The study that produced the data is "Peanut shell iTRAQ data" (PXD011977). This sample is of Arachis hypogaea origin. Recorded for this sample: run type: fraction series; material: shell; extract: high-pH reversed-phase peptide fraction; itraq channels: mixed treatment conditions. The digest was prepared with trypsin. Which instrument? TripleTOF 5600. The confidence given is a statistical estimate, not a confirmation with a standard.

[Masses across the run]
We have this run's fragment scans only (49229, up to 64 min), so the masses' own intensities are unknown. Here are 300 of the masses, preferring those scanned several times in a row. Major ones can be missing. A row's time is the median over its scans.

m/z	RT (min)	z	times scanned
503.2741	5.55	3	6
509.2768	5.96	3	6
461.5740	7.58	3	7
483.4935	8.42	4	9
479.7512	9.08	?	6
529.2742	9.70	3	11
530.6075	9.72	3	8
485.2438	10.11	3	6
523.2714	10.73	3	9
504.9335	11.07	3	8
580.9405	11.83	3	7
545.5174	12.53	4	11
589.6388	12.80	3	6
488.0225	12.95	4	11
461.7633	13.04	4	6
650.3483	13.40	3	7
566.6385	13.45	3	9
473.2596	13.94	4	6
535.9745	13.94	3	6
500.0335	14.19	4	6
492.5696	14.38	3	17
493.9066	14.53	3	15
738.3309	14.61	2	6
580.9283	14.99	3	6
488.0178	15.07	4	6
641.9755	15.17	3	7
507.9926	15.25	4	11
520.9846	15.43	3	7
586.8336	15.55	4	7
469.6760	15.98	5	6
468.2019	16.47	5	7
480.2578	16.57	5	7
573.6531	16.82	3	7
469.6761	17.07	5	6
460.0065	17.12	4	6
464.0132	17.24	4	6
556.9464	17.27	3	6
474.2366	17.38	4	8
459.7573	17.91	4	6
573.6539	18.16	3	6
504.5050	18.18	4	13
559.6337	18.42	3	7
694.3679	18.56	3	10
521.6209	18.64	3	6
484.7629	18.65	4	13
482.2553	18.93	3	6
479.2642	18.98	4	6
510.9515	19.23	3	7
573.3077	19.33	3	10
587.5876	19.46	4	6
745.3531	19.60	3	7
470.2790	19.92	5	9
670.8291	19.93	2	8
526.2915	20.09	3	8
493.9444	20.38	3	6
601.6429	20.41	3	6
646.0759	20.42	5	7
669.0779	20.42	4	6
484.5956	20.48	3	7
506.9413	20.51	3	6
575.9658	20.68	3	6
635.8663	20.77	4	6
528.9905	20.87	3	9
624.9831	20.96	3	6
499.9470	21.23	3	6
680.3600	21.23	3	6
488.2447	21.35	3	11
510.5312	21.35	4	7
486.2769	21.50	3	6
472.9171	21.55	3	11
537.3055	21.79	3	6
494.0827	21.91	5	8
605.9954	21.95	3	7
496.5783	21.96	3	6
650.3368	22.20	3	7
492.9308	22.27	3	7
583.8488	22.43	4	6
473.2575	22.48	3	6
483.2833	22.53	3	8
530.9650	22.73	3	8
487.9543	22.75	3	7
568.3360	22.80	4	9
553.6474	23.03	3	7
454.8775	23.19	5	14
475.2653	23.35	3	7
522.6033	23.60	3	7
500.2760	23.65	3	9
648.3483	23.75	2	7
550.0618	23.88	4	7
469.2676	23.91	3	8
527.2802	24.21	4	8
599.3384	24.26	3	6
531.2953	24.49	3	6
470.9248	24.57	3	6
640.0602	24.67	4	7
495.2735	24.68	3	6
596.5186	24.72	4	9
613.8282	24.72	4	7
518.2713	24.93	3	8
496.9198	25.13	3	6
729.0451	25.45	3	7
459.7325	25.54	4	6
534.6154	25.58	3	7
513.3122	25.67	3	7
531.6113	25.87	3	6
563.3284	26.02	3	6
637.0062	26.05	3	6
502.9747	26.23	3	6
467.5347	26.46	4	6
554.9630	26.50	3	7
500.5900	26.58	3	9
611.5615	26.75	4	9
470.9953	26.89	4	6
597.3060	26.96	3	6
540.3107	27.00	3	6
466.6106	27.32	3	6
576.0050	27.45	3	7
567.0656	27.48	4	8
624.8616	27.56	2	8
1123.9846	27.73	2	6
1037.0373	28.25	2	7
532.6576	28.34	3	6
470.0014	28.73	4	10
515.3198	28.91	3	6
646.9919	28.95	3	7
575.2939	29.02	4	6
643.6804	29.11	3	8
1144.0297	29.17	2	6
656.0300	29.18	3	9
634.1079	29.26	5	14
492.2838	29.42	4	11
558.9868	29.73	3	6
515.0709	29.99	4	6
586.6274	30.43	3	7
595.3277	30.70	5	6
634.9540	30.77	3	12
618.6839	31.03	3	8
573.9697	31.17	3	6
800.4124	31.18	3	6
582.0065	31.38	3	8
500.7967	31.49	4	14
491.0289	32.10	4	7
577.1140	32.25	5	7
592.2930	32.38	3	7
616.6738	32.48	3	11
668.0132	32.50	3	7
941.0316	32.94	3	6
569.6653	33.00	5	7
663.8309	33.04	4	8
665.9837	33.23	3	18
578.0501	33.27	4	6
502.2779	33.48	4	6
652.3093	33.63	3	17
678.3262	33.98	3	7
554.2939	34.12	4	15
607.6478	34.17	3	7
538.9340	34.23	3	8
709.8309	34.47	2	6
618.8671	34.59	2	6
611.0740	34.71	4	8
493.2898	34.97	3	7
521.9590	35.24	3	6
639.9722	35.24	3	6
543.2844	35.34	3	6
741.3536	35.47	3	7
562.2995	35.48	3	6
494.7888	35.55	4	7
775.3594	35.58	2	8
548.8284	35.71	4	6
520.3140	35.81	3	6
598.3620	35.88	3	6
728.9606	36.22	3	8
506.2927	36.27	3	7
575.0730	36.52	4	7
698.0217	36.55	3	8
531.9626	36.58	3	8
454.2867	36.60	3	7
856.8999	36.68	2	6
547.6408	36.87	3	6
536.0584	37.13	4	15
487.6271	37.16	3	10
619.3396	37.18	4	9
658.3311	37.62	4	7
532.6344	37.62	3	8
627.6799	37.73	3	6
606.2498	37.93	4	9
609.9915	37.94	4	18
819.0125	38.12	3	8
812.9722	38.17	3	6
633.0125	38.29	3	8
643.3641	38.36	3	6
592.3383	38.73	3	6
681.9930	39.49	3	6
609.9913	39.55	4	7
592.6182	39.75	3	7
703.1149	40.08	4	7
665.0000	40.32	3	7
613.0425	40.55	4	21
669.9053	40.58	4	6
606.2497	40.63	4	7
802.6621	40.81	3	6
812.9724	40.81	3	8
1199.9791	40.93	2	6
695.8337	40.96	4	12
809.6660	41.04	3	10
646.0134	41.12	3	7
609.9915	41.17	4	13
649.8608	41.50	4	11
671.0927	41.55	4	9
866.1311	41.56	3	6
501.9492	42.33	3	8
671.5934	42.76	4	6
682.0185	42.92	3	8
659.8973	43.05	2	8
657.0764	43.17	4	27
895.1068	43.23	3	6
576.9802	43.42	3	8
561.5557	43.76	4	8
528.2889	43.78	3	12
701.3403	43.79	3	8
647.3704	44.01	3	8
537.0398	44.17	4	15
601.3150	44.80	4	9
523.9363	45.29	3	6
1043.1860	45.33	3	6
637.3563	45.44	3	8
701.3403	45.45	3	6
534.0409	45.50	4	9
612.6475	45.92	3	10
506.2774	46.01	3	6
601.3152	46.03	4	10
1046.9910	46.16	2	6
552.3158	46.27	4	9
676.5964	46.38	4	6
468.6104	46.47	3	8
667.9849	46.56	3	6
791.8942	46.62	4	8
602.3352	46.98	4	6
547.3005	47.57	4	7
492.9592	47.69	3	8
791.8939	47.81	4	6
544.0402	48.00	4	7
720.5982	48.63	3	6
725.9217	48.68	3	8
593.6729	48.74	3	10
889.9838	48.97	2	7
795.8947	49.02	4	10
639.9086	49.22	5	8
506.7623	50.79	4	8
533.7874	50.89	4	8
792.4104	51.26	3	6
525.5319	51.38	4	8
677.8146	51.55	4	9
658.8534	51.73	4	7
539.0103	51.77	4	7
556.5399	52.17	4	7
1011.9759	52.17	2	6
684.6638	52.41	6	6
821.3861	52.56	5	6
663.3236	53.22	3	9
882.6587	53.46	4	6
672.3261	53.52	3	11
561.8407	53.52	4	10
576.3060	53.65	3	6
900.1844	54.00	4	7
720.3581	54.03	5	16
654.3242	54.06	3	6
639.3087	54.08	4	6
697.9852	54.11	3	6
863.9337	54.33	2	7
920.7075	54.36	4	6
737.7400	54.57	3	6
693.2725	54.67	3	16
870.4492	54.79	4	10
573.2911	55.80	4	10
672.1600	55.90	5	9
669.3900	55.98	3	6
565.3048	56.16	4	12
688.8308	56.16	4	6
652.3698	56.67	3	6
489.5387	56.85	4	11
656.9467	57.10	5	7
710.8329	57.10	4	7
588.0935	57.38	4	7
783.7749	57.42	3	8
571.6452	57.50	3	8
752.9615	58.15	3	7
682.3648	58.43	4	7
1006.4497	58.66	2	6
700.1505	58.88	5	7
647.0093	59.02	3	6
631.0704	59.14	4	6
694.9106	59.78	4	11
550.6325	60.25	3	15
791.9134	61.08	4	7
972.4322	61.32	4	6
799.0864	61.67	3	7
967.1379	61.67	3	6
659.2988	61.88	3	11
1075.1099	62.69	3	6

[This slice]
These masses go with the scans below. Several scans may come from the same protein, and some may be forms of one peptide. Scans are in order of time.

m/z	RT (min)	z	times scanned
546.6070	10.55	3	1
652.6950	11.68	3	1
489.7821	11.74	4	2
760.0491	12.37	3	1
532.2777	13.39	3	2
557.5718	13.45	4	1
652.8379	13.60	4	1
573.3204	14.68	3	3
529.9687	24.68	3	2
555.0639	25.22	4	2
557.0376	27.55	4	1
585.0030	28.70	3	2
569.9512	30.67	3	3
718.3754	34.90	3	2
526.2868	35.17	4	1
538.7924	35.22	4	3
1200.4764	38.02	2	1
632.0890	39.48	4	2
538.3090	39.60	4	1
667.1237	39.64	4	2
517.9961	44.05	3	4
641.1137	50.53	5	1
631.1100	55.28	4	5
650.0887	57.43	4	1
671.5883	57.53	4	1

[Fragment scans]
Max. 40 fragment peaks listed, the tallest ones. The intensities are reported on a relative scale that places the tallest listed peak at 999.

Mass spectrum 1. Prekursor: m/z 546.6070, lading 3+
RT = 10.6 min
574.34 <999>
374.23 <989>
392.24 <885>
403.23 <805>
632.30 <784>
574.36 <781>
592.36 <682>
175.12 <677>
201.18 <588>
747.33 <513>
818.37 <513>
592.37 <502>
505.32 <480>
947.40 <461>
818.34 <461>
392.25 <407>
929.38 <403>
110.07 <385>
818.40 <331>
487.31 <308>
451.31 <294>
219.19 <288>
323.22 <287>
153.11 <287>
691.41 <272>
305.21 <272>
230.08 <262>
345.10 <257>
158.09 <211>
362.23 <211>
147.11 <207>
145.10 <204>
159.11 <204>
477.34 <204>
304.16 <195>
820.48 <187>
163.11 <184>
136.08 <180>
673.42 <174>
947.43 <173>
Annotated peaks: {"y1-NH3": 158.09, "y1": 175.12, "int(DN)": 230.08, "y2": 304.16, "intact tag": 305.21, "int(DND)": 345.10, "b1": 392.24, "y3": 403.23, "a2": 477.34, "b2-H2O": 487.31, "b2": 505.32, "b3-H2O": 574.34, "b3": 592.36, "y5": 632.30, "b4-H2O": 673.42, "b4": 691.41, "y6": 747.33, "y7": 818.37, "b5": 820.48, "y8-H2O": 929.38, "y8": 947.40}
Matches:
#1 [+304.2054]-SISVEADNDVER, 0.99

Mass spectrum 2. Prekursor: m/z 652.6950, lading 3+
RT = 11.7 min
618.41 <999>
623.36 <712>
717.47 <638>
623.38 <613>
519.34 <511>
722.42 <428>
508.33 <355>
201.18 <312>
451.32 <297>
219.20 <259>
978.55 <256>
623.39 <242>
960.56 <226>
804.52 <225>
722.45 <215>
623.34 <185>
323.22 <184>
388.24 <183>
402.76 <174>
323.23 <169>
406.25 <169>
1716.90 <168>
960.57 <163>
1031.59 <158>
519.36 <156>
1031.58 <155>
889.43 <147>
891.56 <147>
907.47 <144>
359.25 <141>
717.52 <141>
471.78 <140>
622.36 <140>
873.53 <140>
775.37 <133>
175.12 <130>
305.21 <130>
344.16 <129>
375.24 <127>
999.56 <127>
Annotated peaks: {"intact tag": 305.21, "int(SAGQ)": 344.16, "b1": 406.25, "y1": 451.32, "y2": 508.33, "b2": 519.34, "b3": 618.41, "y3": 623.38, "b4": 717.47, "y4": 722.42, "b5": 804.52, "b6-H2O": 873.53, "b6": 891.56, "y6": 907.47, "b7-H2O": 960.57, "b7": 978.55, "b8-H2O": 1031.59}
Matches:
#1 [+304.2054]-TIVVSSSAGQVN[+0.9840]GK[+304.2054], 0.99

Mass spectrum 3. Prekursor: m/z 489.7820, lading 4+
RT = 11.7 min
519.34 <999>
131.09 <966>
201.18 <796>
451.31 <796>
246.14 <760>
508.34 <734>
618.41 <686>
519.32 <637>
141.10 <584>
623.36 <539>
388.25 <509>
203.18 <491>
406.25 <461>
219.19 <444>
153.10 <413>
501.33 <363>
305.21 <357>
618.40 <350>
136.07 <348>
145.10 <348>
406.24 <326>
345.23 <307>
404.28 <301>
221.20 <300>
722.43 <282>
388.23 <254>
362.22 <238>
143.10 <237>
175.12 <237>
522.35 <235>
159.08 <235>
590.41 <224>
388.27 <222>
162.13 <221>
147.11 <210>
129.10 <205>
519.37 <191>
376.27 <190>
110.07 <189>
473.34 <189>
The same neutral mass as scan 2, in a different charge state and at about the same time. The peaks in common include that scan's b1, b2, b3, y1, y2 and y4.
Annotated peaks: {"intact tag": 305.21, "b1": 406.25, "y1": 451.31, "b2-H2O": 501.33, "y2": 508.34, "b2": 519.34, "a3": 590.41, "b3": 618.41, "y3": 623.36, "y4": 722.43}
Matches:
#1 [+304.2054]-TIVVSSSAGQVN[+0.9840]GK[+304.2054], 0.98

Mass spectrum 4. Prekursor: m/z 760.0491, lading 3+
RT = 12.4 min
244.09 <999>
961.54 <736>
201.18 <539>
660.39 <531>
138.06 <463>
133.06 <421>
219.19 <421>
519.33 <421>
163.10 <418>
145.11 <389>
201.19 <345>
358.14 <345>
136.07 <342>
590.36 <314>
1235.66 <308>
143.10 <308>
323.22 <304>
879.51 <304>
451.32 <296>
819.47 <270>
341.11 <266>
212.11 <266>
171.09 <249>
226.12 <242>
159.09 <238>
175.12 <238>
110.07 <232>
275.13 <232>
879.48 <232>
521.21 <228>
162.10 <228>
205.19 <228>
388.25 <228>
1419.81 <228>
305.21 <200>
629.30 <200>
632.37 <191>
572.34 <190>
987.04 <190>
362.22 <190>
Annotated peaks: {"H immonium": 110.07, "int(PGA)": 226.12, "b2": 244.09, "b3-NH3": 341.11, "b3": 358.14, "y1": 451.32, "b4": 521.21, "y14²⁺": 879.51, "y6": 961.54, "y8": 1235.66, "y10": 1419.81}
Matches:
#1 DQNYPGAIAIHHPNVAEK[+304.2054], 0.85
#2 something else, 0.15

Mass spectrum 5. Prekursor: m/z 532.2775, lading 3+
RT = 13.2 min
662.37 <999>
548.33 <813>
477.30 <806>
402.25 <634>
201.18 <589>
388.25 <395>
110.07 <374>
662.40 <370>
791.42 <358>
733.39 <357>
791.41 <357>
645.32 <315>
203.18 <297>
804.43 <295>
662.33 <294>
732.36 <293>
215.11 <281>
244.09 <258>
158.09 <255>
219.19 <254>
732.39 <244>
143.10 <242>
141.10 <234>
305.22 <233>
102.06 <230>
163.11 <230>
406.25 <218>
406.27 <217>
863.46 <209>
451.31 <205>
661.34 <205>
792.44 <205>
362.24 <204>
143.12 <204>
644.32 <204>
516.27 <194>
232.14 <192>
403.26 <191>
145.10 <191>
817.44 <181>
Annotated peaks: {"E immonium": 102.06, "y1-NH3": 158.09, "y2-NH3": 215.11, "y2": 232.14, "int(NE)": 244.09, "intact tag": 305.22, "y4": 402.25, "b1": 406.27, "b2": 477.30, "y5-NH3": 516.27, "b3": 548.33, "y6-NH3": 644.32, "y6-NH3+i": 645.32, "y6": 661.34, "b4": 662.37, "y7": 732.39, "y7+i": 733.39, "b5": 791.42}
Matches:
#1 [+304.2054]-TAANEAAQMGIGR as its M+1 isotope, 0.90

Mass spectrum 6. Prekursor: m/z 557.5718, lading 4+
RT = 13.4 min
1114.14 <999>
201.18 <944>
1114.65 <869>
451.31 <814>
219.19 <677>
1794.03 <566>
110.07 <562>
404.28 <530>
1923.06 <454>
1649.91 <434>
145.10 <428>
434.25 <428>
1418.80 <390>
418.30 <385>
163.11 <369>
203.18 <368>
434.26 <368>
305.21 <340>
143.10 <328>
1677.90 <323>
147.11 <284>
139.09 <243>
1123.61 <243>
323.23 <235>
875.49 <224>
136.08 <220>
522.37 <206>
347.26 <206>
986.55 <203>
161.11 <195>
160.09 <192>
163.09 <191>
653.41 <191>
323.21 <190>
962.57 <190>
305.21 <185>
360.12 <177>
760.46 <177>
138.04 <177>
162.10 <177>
Annotated peaks: no assignments
Matches: unassigned

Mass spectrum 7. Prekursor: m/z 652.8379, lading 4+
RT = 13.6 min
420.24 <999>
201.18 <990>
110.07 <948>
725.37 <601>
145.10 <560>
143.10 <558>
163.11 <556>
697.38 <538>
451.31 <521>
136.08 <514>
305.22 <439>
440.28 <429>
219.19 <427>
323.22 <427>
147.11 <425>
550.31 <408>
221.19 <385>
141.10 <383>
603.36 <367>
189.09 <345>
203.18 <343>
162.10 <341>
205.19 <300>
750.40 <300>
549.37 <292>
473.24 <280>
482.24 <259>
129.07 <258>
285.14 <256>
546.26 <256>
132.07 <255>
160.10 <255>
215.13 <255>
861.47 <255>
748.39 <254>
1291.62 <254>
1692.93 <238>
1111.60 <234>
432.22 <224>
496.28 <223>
Annotated peaks: no assignments
Matches: unassigned

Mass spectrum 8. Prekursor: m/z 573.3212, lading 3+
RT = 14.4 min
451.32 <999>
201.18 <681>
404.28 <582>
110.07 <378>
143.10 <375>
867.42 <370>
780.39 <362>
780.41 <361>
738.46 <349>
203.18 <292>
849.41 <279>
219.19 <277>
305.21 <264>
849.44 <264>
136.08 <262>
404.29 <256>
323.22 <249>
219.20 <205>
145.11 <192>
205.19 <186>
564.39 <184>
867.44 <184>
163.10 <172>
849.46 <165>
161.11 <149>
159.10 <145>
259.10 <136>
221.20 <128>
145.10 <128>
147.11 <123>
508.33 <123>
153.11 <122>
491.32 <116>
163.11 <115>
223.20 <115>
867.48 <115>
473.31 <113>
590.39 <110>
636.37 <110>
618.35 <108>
Annotated peaks: {"b1": 404.28, "y1": 451.32, "b2-H2O": 473.31, "b2": 491.32, "y2": 564.39, "y4": 738.46, "b5": 780.41, "b6-H2O": 849.41, "b6": 867.44}
Matches:
#1 [+304.2054]-VSSSDSISSLK[+304.2054], 0.99

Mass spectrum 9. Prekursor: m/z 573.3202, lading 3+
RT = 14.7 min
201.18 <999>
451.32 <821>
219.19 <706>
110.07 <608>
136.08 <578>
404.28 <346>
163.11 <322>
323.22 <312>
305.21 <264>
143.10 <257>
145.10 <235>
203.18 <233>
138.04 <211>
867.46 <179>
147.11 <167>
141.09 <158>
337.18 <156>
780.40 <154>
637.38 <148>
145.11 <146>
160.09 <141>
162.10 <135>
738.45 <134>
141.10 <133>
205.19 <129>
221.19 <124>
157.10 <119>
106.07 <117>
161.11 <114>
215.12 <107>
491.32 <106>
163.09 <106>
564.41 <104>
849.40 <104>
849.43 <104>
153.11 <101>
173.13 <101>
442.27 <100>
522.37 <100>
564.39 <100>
Same precursor as scan 8 and at about the same time. The peaks in common include scan 8's b1, b2, b5, b6, y1 and y4.
Annotated peaks: {"intact tag": 305.21, "b1": 404.28, "y1": 451.32, "b2": 491.32, "y2": 564.41, "y4": 738.45, "b5": 780.40, "b6-H2O": 849.43, "b6": 867.46}
Matches:
#1 [+304.2054]-VSSSDSISSLK[+304.2054], 0.99

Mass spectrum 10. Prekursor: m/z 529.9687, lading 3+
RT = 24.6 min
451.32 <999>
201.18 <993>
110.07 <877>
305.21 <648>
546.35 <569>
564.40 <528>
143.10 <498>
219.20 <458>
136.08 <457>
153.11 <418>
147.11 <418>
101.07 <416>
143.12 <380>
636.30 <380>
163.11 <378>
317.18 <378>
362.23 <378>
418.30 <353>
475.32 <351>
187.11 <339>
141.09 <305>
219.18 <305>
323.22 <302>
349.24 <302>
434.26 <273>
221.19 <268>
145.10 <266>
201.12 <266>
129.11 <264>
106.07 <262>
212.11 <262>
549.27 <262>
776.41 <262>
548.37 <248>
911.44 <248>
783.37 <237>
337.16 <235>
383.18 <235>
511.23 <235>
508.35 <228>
Annotated peaks: {"Q immonium": 101.07, "intact tag": 305.21, "b1": 434.26, "y1": 451.32, "b2": 549.27, "y2": 564.40, "b3": 636.30, "b4": 783.37, "b5": 911.44}
Matches:
#1 [+304.2054]-EDSFQLLK[+304.2054], 0.99

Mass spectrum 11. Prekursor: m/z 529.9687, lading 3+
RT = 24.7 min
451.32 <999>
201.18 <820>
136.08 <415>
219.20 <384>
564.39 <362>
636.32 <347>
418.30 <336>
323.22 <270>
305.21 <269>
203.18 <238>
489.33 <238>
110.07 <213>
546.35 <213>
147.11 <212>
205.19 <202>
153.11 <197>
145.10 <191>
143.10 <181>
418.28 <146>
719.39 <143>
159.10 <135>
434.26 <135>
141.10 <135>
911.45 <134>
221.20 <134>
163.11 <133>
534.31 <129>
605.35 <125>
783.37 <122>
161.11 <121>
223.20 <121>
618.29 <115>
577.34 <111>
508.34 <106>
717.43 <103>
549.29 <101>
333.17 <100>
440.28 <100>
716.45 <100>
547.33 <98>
Same precursor as scan 10 and at about the same time. Recurring here: that scan's b1, b3, b4, b5, y1 and y2.
Annotated peaks: {"intact tag": 305.21, "b1": 434.26, "y1": 451.32, "b2": 549.29, "y2": 564.39, "b3-H2O": 618.29, "b3": 636.32, "b4": 783.37, "b5": 911.45}
Matches:
#1 [+304.2054]-EDSFQLLK[+304.2054], 0.99

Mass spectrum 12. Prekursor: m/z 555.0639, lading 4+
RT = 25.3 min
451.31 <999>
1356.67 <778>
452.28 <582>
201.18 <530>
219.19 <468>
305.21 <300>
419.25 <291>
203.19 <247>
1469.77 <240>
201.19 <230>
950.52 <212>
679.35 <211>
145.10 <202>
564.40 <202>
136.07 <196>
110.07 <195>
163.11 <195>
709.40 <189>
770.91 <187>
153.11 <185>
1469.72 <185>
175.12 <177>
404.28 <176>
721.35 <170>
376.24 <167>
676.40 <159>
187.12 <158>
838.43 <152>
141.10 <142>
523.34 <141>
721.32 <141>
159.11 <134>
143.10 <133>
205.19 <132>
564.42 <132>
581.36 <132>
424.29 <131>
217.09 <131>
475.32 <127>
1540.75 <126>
Annotated peaks: {"intact tag": 305.21, "b1": 419.25, "y1": 451.31, "y2": 564.40, "b11²⁺": 770.91, "b9": 1356.67, "b10": 1469.77, "b11": 1540.75}
Matches:
#1 [+304.2054]-NPRPLDEDDIALLK[+304.2054], 0.90

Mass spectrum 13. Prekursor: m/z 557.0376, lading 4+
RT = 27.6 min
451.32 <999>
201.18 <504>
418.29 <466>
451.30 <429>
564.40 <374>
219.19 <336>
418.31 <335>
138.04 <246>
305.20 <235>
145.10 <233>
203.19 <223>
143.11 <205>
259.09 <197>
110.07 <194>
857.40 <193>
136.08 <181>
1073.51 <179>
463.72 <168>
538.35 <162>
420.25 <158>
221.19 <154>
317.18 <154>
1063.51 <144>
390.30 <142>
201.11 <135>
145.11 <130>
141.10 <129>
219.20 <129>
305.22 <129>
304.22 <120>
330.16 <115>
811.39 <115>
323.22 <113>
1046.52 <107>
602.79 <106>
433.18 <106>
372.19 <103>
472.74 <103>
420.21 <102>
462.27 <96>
Annotated peaks: {"H immonium": 110.07, "b3²⁺": 372.19, "b4-H2O²⁺": 420.21, "b1": 420.25, "y1": 451.32, "b5-H2O²⁺": 463.72, "b5²⁺": 472.74, "y2": 564.40, "b7²⁺": 602.79, "b4": 857.40, "b6-H2O": 1073.51}
Matches:
#1 [+304.2054]-DHWNSFIVENDLK[+304.2054], 0.99

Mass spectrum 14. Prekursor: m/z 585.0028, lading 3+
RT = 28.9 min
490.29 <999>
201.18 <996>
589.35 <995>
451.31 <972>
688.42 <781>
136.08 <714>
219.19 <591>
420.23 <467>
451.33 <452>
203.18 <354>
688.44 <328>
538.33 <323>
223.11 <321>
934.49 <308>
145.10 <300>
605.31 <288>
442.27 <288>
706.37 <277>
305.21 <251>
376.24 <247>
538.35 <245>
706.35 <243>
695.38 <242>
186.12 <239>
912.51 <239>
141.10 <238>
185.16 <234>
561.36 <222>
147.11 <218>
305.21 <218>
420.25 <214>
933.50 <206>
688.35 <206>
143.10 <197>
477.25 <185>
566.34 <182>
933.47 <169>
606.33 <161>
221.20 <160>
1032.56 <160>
Annotated peaks: {"intact tag": 305.21, "b1": 376.24, "y1": 451.31, "b2": 490.29, "a3": 561.36, "y2": 566.34, "b3": 589.35, "b4": 688.42, "y3": 695.38}
Matches:
#1 [+304.2054]-ANVVVASLEDK[+304.2054], 0.99

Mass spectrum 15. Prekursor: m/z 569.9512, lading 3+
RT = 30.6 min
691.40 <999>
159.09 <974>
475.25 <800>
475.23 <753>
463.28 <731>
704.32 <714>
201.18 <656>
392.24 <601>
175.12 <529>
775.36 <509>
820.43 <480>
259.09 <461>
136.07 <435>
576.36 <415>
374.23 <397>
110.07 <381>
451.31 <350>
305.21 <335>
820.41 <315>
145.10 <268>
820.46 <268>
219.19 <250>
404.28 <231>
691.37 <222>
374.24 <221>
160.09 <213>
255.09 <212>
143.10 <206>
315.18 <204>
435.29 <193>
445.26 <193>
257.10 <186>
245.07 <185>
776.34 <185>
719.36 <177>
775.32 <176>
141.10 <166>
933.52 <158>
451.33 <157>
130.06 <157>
Annotated peaks: {"W immonium": 159.09, "W immonium+i": 160.09, "y1": 175.12, "int(DE)": 245.07, "intact tag": 305.21, "b1": 392.24, "a2": 435.29, "b2-H2O": 445.26, "b2": 463.28, "y4": 475.25, "b3": 576.36, "b4": 691.40, "y6": 704.32, "y7": 775.36, "b5": 820.43, "b6": 933.52}
Matches:
#1 [+304.2054]-SALDELANDGGWR, 0.99

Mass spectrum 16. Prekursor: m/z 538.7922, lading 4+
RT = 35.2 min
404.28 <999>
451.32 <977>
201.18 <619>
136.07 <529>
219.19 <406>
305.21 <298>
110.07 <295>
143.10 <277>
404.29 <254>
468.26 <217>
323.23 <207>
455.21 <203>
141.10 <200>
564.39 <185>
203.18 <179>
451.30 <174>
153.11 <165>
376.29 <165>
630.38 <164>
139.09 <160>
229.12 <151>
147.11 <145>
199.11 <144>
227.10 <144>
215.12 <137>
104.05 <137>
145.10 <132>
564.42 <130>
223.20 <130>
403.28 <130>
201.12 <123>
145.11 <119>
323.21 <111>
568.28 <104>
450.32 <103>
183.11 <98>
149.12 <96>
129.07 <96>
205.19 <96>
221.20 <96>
Annotated peaks: {"M immonium": 104.05, "intact tag": 305.21, "a1": 376.29, "b1": 404.28, "y1": 451.32, "y2": 564.39, "b3": 630.38}
Matches:
#1 [+304.2054]-VPELDLDGMEGQIK[+304.2054], 0.90

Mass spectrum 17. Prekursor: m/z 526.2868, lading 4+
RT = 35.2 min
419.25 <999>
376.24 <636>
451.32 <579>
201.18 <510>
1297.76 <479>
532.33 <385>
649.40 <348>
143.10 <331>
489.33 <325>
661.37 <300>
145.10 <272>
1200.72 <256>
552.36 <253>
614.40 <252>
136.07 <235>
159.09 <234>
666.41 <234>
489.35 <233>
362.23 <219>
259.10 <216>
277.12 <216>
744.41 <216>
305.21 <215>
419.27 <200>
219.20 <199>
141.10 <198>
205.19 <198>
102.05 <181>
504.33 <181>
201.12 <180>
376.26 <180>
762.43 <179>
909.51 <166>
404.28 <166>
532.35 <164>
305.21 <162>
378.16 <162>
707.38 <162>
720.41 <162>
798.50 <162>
Annotated peaks: {"E immonium": 102.05, "intact tag": 305.21, "b1": 419.25, "y1": 451.32, "a2": 504.33, "b2": 532.35, "y2": 552.36, "y3-NH3": 649.40, "b3": 661.37, "y3": 666.41, "y4-NH3": 720.41, "b4-H2O": 744.41, "b4": 762.43, "b5": 909.51}
Matches:
#1 [+304.2054]-NLETFEVDIANTK[+304.2054], 0.99

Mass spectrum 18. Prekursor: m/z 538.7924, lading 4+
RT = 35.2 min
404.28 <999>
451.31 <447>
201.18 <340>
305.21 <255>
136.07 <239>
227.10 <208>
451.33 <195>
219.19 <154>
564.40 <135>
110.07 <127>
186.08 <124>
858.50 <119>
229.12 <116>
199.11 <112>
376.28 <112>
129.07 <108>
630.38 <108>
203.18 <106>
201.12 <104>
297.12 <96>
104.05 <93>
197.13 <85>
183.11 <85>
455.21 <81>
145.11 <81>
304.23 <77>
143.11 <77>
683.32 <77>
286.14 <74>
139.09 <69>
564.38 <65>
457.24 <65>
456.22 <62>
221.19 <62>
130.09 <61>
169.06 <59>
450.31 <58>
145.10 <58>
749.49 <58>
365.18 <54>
The same precursor as scan 16 and at about the same time. The peaks in common include that scan's b1, b3, y1 and y2.
Annotated peaks: {"M immonium": 104.05, "int(LDG)": 286.14, "intact tag": 305.21, "a1": 376.28, "b1": 404.28, "y1": 451.31, "int(PELD)": 455.21, "int(LDLD)": 457.24, "y2": 564.40, "b3": 630.38, "int(PELDLD)": 683.32, "y4": 749.49, "b5": 858.50}
Matches:
#1 [+304.2054]-VPELDLDGMEGQIK[+304.2054], 0.90

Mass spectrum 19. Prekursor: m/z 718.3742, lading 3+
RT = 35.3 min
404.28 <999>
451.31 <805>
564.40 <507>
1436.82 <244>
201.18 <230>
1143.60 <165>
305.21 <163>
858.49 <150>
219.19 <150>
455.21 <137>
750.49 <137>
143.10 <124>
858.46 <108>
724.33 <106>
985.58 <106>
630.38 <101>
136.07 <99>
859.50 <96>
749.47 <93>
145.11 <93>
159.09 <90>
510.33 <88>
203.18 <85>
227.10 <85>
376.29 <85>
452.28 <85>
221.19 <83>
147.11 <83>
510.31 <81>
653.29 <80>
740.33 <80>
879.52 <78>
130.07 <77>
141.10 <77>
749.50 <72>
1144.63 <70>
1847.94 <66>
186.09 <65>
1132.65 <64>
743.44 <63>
Against scan 18, this peptide measures about 0.96 Da heavier. Shared peaks include that scan's b1, b3, b5, y1 and y2.
Annotated peaks: {"int(PE)": 227.10, "intact tag": 305.21, "a1": 376.29, "b1": 404.28, "y1": 451.31, "int(PELD)": 455.21, "y2": 564.40, "b3": 630.38, "b4": 743.44, "y4": 750.49, "b5": 858.49, "b5+i": 859.50, "y5": 879.52, "b8": 1143.60}
Matches:
#1 [+304.2054]-VPELDLDGMEGQ[+0.9840]IK[+304.2054], 0.85
#2 [+304.2054]-VPELDLDGMEGQIK[+304.2054] as its M+1 isotope, 0.10
The extra dalton could be deamidation or an isotope peak.

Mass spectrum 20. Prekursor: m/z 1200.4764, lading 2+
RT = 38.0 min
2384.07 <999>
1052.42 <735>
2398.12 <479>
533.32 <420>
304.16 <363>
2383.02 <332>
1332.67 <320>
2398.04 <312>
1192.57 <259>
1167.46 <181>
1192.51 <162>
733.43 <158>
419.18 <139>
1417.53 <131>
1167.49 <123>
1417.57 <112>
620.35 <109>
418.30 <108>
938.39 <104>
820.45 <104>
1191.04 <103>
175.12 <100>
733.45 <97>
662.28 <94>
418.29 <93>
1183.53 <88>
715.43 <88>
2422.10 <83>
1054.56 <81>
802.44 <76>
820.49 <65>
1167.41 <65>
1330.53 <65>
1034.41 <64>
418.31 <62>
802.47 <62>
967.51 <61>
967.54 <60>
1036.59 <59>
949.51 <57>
Annotated peaks: no assignments
Matches: no peptide assigned

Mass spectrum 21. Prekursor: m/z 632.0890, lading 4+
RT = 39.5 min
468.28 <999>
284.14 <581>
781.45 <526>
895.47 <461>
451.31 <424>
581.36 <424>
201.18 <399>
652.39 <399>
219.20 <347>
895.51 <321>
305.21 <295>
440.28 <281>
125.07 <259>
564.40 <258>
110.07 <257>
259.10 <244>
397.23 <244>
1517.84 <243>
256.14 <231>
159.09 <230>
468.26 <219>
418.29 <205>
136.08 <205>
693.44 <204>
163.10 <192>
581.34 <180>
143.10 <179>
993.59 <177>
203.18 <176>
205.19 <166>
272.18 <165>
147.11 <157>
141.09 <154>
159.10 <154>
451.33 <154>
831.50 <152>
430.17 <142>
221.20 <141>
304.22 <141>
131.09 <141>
Annotated peaks: {"H immonium": 110.07, "Y immonium": 136.08, "W immonium": 159.09, "int(PW-CO)": 256.14, "int(PW)": 284.14, "intact tag": 305.21, "int(LPW)": 397.23, "int(YHE)": 430.17, "a1": 440.28, "y1": 451.33, "b1": 468.28, "y2": 564.40, "b2": 581.36, "b3": 652.39, "y3": 693.44, "b4": 781.45, "b5": 895.47, "y5": 993.59, "y9": 1517.84}
Matches:
#1 [+304.2054]-YIAENLPWIQYHELK[+304.2054], 0.99

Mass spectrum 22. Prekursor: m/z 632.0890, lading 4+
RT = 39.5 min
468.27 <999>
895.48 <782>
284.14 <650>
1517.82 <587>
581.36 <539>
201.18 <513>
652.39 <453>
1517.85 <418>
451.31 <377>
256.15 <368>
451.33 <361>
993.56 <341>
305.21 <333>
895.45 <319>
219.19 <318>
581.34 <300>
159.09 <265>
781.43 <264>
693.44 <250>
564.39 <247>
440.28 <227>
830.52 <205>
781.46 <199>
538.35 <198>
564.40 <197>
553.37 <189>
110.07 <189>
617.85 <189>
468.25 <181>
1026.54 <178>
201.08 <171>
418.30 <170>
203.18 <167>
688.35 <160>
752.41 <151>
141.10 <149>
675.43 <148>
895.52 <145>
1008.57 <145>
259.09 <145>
The same precursor as scan 21 and at about the same time. Recurring here: that scan's b2, b3, b4, b5, y1, y2, y3 and y9.
Annotated peaks: {"H immonium": 110.07, "W immonium": 159.09, "int(AE)": 201.08, "int(PW-CO)": 256.15, "int(PW)": 284.14, "intact tag": 305.21, "a1": 440.28, "y1": 451.33, "b1": 468.27, "a2": 553.37, "y2": 564.40, "b2": 581.36, "y7²⁺": 617.85, "b3": 652.39, "y3-H2O": 675.43, "int(PWIQY)": 688.35, "y3": 693.44, "b4": 781.43, "y4": 830.52, "b5": 895.48, "y5": 993.56, "b6": 1008.57, "y9": 1517.85}
Matches:
#1 [+304.2054]-YIAENLPWIQYHELK[+304.2054], 0.99

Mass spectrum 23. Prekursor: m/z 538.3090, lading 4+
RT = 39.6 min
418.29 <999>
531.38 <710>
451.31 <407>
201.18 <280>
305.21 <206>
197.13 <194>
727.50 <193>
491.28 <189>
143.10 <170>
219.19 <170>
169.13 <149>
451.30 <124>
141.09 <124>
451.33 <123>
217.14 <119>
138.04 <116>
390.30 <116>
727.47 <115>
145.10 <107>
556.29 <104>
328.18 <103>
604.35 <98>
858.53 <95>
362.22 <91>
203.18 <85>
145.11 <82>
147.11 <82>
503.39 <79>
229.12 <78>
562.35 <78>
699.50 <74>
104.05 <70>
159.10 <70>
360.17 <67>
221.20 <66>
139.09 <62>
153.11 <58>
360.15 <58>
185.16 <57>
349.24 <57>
Annotated peaks: {"M immonium": 104.05, "int(PV-CO)": 169.13, "int(PV)": 197.13, "int(LD)": 229.12, "intact tag": 305.21, "a1": 390.30, "b1": 418.29, "y1": 451.31, "a2": 503.39, "b2": 531.38, "y2-NH3": 562.35, "a4": 699.50, "b4": 727.50, "b5": 858.53}
Matches:
#1 [+304.2054]-ILPVMLDVGTNNQK[+304.2054], 0.90

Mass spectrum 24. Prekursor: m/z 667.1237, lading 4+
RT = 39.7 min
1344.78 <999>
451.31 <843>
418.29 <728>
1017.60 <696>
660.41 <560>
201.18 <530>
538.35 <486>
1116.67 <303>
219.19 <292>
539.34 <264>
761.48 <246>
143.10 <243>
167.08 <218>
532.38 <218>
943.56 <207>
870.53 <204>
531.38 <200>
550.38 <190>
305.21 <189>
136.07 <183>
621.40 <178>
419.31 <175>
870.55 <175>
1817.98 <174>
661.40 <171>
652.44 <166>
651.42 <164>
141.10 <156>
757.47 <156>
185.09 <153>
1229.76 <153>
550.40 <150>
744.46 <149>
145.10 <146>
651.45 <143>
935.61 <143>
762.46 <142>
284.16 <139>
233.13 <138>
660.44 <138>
Annotated peaks: {"intact tag": 305.21, "y1": 451.31, "y2": 550.38, "b4": 757.47, "b5": 870.55, "b6": 1017.60, "b7": 1116.67, "b8": 1229.76, "b9": 1344.78, "b14": 1817.98}
Matches:
#1 [+304.2054]-RQPALFVIDITSGDVQAVK[+304.2054], 0.99

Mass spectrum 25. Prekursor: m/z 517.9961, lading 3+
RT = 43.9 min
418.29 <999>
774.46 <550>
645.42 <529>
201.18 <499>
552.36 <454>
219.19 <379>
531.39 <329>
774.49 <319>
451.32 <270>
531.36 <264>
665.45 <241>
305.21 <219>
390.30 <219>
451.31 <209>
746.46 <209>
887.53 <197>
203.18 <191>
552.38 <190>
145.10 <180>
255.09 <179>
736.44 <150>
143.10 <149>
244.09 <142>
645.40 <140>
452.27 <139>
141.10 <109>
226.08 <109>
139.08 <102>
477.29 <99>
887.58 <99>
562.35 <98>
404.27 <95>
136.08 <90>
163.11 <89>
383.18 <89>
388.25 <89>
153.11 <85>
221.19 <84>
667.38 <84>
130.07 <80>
Annotated peaks: {"int(NE-H2O)": 226.08, "int(NE)": 244.09, "intact tag": 305.21, "a1": 390.30, "b1": 418.29, "y1": 451.32, "b2": 531.39, "y2": 552.36, "b3": 645.42, "y3": 665.45, "a4": 746.46, "b4": 774.46, "b5": 887.53}
Matches:
#1 [+304.2054]-LLNELLTK[+304.2054], 0.99

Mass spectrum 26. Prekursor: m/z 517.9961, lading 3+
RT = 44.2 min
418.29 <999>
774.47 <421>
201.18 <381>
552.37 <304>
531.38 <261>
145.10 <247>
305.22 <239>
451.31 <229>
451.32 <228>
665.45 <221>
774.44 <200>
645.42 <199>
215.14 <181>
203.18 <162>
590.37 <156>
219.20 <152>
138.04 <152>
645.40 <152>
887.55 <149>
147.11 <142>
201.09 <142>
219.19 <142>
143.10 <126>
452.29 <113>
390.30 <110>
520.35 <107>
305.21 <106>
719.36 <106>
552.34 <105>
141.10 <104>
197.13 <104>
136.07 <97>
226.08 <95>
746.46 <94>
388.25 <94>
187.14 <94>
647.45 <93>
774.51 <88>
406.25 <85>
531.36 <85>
Same precursor as scan 25 and at about the same time. Shared peaks include that scan's b1, b2, b3, b4, y1, y2 and y3.
Annotated peaks: {"int(LT-H2O)": 197.13, "int(LT)": 215.14, "intact tag": 305.22, "a1": 390.30, "b1": 418.29, "y1": 451.32, "b2": 531.38, "y2": 552.37, "b3": 645.42, "y3-H2O": 647.45, "y3": 665.45, "b4": 774.47, "b5": 887.55}
Matches:
#1 [+304.2054]-LLNELLTK[+304.2054], 0.99

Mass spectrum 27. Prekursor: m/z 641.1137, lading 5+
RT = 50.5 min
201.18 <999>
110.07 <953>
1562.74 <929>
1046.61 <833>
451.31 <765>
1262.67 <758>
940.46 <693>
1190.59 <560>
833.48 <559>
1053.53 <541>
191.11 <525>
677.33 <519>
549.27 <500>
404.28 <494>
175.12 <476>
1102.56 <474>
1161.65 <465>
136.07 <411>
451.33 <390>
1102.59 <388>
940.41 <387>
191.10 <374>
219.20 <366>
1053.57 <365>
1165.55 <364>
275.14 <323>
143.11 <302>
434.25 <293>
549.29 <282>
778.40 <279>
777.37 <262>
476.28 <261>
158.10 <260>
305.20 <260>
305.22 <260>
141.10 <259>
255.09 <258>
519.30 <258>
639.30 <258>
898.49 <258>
Annotated peaks: {"H immonium": 110.07, "Y immonium": 136.07, "y1-NH3": 158.10, "y1": 175.12, "intact tag": 305.22, "b1": 404.28, "y4": 476.28, "b2": 519.30, "b8²⁺": 639.30, "b4": 777.37, "y7": 833.48, "b5": 940.46, "y9": 1046.61, "b6": 1053.53, "y10": 1161.65, "b7": 1190.59, "y11": 1262.67, "b11": 1562.74}
Matches:
#1 [+304.2054]-VDEEYIHSVADFMVTN[+0.9840]GRPLFTTVR, 0.90

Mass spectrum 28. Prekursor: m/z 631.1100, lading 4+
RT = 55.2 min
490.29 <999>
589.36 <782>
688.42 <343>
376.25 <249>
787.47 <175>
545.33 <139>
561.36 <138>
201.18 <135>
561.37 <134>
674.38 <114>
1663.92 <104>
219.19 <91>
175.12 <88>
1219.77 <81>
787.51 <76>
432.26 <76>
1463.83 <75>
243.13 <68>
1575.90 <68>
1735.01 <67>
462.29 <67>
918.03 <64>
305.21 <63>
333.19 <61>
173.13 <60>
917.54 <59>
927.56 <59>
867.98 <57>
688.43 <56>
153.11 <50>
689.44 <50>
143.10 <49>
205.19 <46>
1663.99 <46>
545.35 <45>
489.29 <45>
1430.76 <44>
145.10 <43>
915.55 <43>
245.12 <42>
Compared with scan 14, this peptide measures about 768.42 Da heavier. Recurring here: scan 14's b1, b2, b3 and b4. Moved by the same mass: scan 14's y3 to 1463.83 (y10 here).
Annotated peaks: {"y1": 175.12, "int(LE)": 243.13, "y2-NH3": 245.12, "intact tag": 305.21, "y3": 333.19, "b1": 376.25, "y4": 432.26, "a2": 462.29, "b2": 490.29, "y5": 545.35, "a3": 561.37, "b3": 589.36, "y6": 674.38, "b4": 688.43, "y7": 787.47, "b5": 787.51, "b11²⁺": 867.98, "b12-H2O²⁺": 915.55, "y14²⁺": 917.54, "y14²⁺+i": 918.03, "b7-H2O": 927.56, "y8": 1219.77, "y10": 1463.83, "y12": 1663.99, "b11": 1735.01}
Matches:
#1 [+304.2054]-ANVVVASLEDK[+304.2054]LEIVASR, 0.99

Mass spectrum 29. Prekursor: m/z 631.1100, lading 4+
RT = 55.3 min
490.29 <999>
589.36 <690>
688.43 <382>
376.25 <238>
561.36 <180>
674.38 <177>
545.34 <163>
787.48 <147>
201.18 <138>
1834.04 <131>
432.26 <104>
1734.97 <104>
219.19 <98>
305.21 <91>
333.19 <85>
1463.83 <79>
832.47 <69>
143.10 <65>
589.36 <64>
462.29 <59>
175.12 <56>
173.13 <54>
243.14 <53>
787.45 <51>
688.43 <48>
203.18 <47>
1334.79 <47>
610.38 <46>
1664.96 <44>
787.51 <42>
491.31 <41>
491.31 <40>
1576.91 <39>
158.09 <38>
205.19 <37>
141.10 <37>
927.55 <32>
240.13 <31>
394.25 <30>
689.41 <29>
Same precursor as scan 28 and at about the same time. Recurring here: that scan's b4, y1, y3, y4, y5, y6, y7 and y10.
Annotated peaks: {"y1-NH3": 158.09, "y1": 175.12, "int(LE)": 243.14, "intact tag": 305.21, "y3": 333.19, "b1": 376.25, "y4": 432.26, "a2": 462.29, "b2": 490.29, "y5": 545.34, "a3": 561.36, "b3": 589.36, "y8²⁺": 610.38, "y6": 674.38, "b4": 688.43, "y7": 787.48, "y12²⁺": 832.47, "b7-H2O": 927.55, "y9": 1334.79, "y10": 1463.83, "y11": 1576.91, "y14": 1834.04}
Matches:
#1 [+304.2054]-ANVVVASLEDK[+304.2054]LEIVASR, 0.99

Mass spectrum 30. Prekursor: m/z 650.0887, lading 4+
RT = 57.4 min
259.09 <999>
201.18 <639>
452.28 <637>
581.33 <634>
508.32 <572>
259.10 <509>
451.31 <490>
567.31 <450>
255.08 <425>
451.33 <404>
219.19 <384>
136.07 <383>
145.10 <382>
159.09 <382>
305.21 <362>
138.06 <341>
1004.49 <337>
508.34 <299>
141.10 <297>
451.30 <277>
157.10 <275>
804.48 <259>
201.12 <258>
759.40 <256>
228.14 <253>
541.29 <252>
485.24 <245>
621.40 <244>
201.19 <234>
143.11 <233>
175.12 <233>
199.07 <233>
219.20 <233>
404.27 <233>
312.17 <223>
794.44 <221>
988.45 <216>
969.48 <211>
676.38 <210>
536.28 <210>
Annotated peaks: {"intact tag": 305.21, "y1": 451.31, "b1": 452.28, "y2": 508.34, "b2": 581.33}
Matches:
#1 [+304.2054]-FEFGGTDLTNFLAQELGK[+304.2054] as its M+2 isotope, 0.50
#2 [+304.2054]-FEFGGTDLTN[+0.9840]FLAQELGK[+304.2054] as its M+1 isotope, 0.30
#3 [+304.2054]-FEFGGTDLTNFLAQ[+0.9840]ELGK[+304.2054] as its M+1 isotope, 0.05
The extra dalton could be deamidation or an isotope peak.

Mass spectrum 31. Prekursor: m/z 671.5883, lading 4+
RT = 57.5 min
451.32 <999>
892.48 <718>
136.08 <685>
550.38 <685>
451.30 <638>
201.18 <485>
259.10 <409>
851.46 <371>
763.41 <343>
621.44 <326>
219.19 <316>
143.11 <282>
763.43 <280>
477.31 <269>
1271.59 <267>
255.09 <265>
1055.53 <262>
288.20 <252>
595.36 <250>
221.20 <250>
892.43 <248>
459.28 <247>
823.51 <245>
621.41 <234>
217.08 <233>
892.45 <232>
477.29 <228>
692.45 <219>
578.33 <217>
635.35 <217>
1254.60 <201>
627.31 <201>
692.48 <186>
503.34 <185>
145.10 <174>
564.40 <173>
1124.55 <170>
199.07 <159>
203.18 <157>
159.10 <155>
Annotated peaks: no assignments
Matches: none found

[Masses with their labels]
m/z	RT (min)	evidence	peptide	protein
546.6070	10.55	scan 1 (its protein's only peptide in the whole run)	[+304.2054]-SISVEADNDVER	Trafficking protein particle complex subunit 11 domain-containing protein (A0A444WWA3) (rests on one peptide)
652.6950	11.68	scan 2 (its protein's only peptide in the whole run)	[+304.2054]-TIVVSSSAGQVN[+0.9840]GK[+304.2054]	L-ascorbate oxidase (A0A445CJK2) (rests on one peptide)
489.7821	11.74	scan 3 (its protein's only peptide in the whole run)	[+304.2054]-TIVVSSSAGQVN[+0.9840]GK[+304.2054]	L-ascorbate oxidase (A0A445CJK2) (rests on one peptide)
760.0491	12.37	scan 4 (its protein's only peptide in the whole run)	DQNYPGAIAIHHPNVAEK[+304.2054]	Protease 1 (P15636) of Achromobacter lyticus, a contaminant (rests on one peptide)
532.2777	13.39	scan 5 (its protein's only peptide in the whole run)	[+304.2054]-TAANEAAQMGIGR as its M+1 isotope	eIF(iso)4E (rests on one peptide)
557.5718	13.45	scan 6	unknown	-
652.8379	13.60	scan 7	unknown	-
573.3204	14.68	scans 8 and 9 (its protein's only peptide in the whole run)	[+304.2054]-VSSSDSISSLK[+304.2054]	Putative plastid-lipid-associated protein 6 (A0A444XQQ0) (rests on one peptide)
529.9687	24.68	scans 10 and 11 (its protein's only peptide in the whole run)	[+304.2054]-EDSFQLLK[+304.2054]	MPN domain-containing protein (A0A445AWI6) (rests on one peptide)
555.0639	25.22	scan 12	[+304.2054]-NPRPLDEDDIALLK[+304.2054]	AAA+ ATPase domain-containing protein (A0A445ACR5)
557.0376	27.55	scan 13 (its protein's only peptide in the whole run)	[+304.2054]-DHWNSFIVENDLK[+304.2054]	Uncharacterized protein (A0A445CE79) (rests on one peptide)
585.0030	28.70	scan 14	[+304.2054]-ANVVVASLEDK[+304.2054]	DJ-1/PfpI domain-containing protein (A0A445CI93)
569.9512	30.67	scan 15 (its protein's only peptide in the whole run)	[+304.2054]-SALDELANDGGWR	Protein kinase domain-containing protein (A0A445CW92) (rests on one peptide)
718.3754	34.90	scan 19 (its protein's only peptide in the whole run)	[+304.2054]-VPELDLDGMEGQ[+0.9840]IK[+304.2054]	Ferredoxin thioredoxin reductase alpha chain domain-containing protein (A0A445D470) (rests on one peptide)
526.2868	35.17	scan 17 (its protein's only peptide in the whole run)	[+304.2054]-NLETFEVDIANTK[+304.2054]	indole-3-glycerol-phosphate synthase (A0A445AKZ4) (rests on one peptide)
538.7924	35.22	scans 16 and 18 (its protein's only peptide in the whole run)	[+304.2054]-VPELDLDGMEGQIK[+304.2054]	Ferredoxin thioredoxin reductase alpha chain domain-containing protein (A0A445D470) (rests on one peptide)
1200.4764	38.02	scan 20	unknown	-
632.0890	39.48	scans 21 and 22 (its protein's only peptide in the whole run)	[+304.2054]-YIAENLPWIQYHELK[+304.2054]	AB hydrolase-1 domain-containing protein (A0A445E760) (rests on one peptide)
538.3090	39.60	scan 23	[+304.2054]-ILPVMLDVGTNNQK[+304.2054]	Malic enzyme (A0A445ADN6)
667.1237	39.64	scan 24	[+304.2054]-RQPALFVIDITSGDVQAVK[+304.2054]	acylaminoacyl-peptidase (A0A445AJ02)
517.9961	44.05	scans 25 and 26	[+304.2054]-LLNELLTK[+304.2054]	Glutamate decarboxylase (A0A444Z1P6)
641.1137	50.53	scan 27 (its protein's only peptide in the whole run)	[+304.2054]-VDEEYIHSVADFMVTN[+0.9840]GRPLFTTVR	Benzyl alcohol O-benzoyltransferase (A0A445BJY0) (rests on one peptide)
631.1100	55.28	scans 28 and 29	[+304.2054]-ANVVVASLEDK[+304.2054]LEIVASR	DJ-1/PfpI domain-containing protein (A0A445CI93)
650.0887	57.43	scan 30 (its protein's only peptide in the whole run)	[+304.2054]-FEFGGTDLTNFLAQELGK[+304.2054] as its M+2 isotope (uncertain)	Actin-related protein 7 (A0A445BZ10) (rests on one peptide)
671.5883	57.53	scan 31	unknown	-

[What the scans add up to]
- Scans 14, 28 and 29: 2 peptides of DJ-1/PfpI domain-containing protein (Ahy_A07g037274, A0A445CI93). These scans cover residues 276-293 of its 431 residues.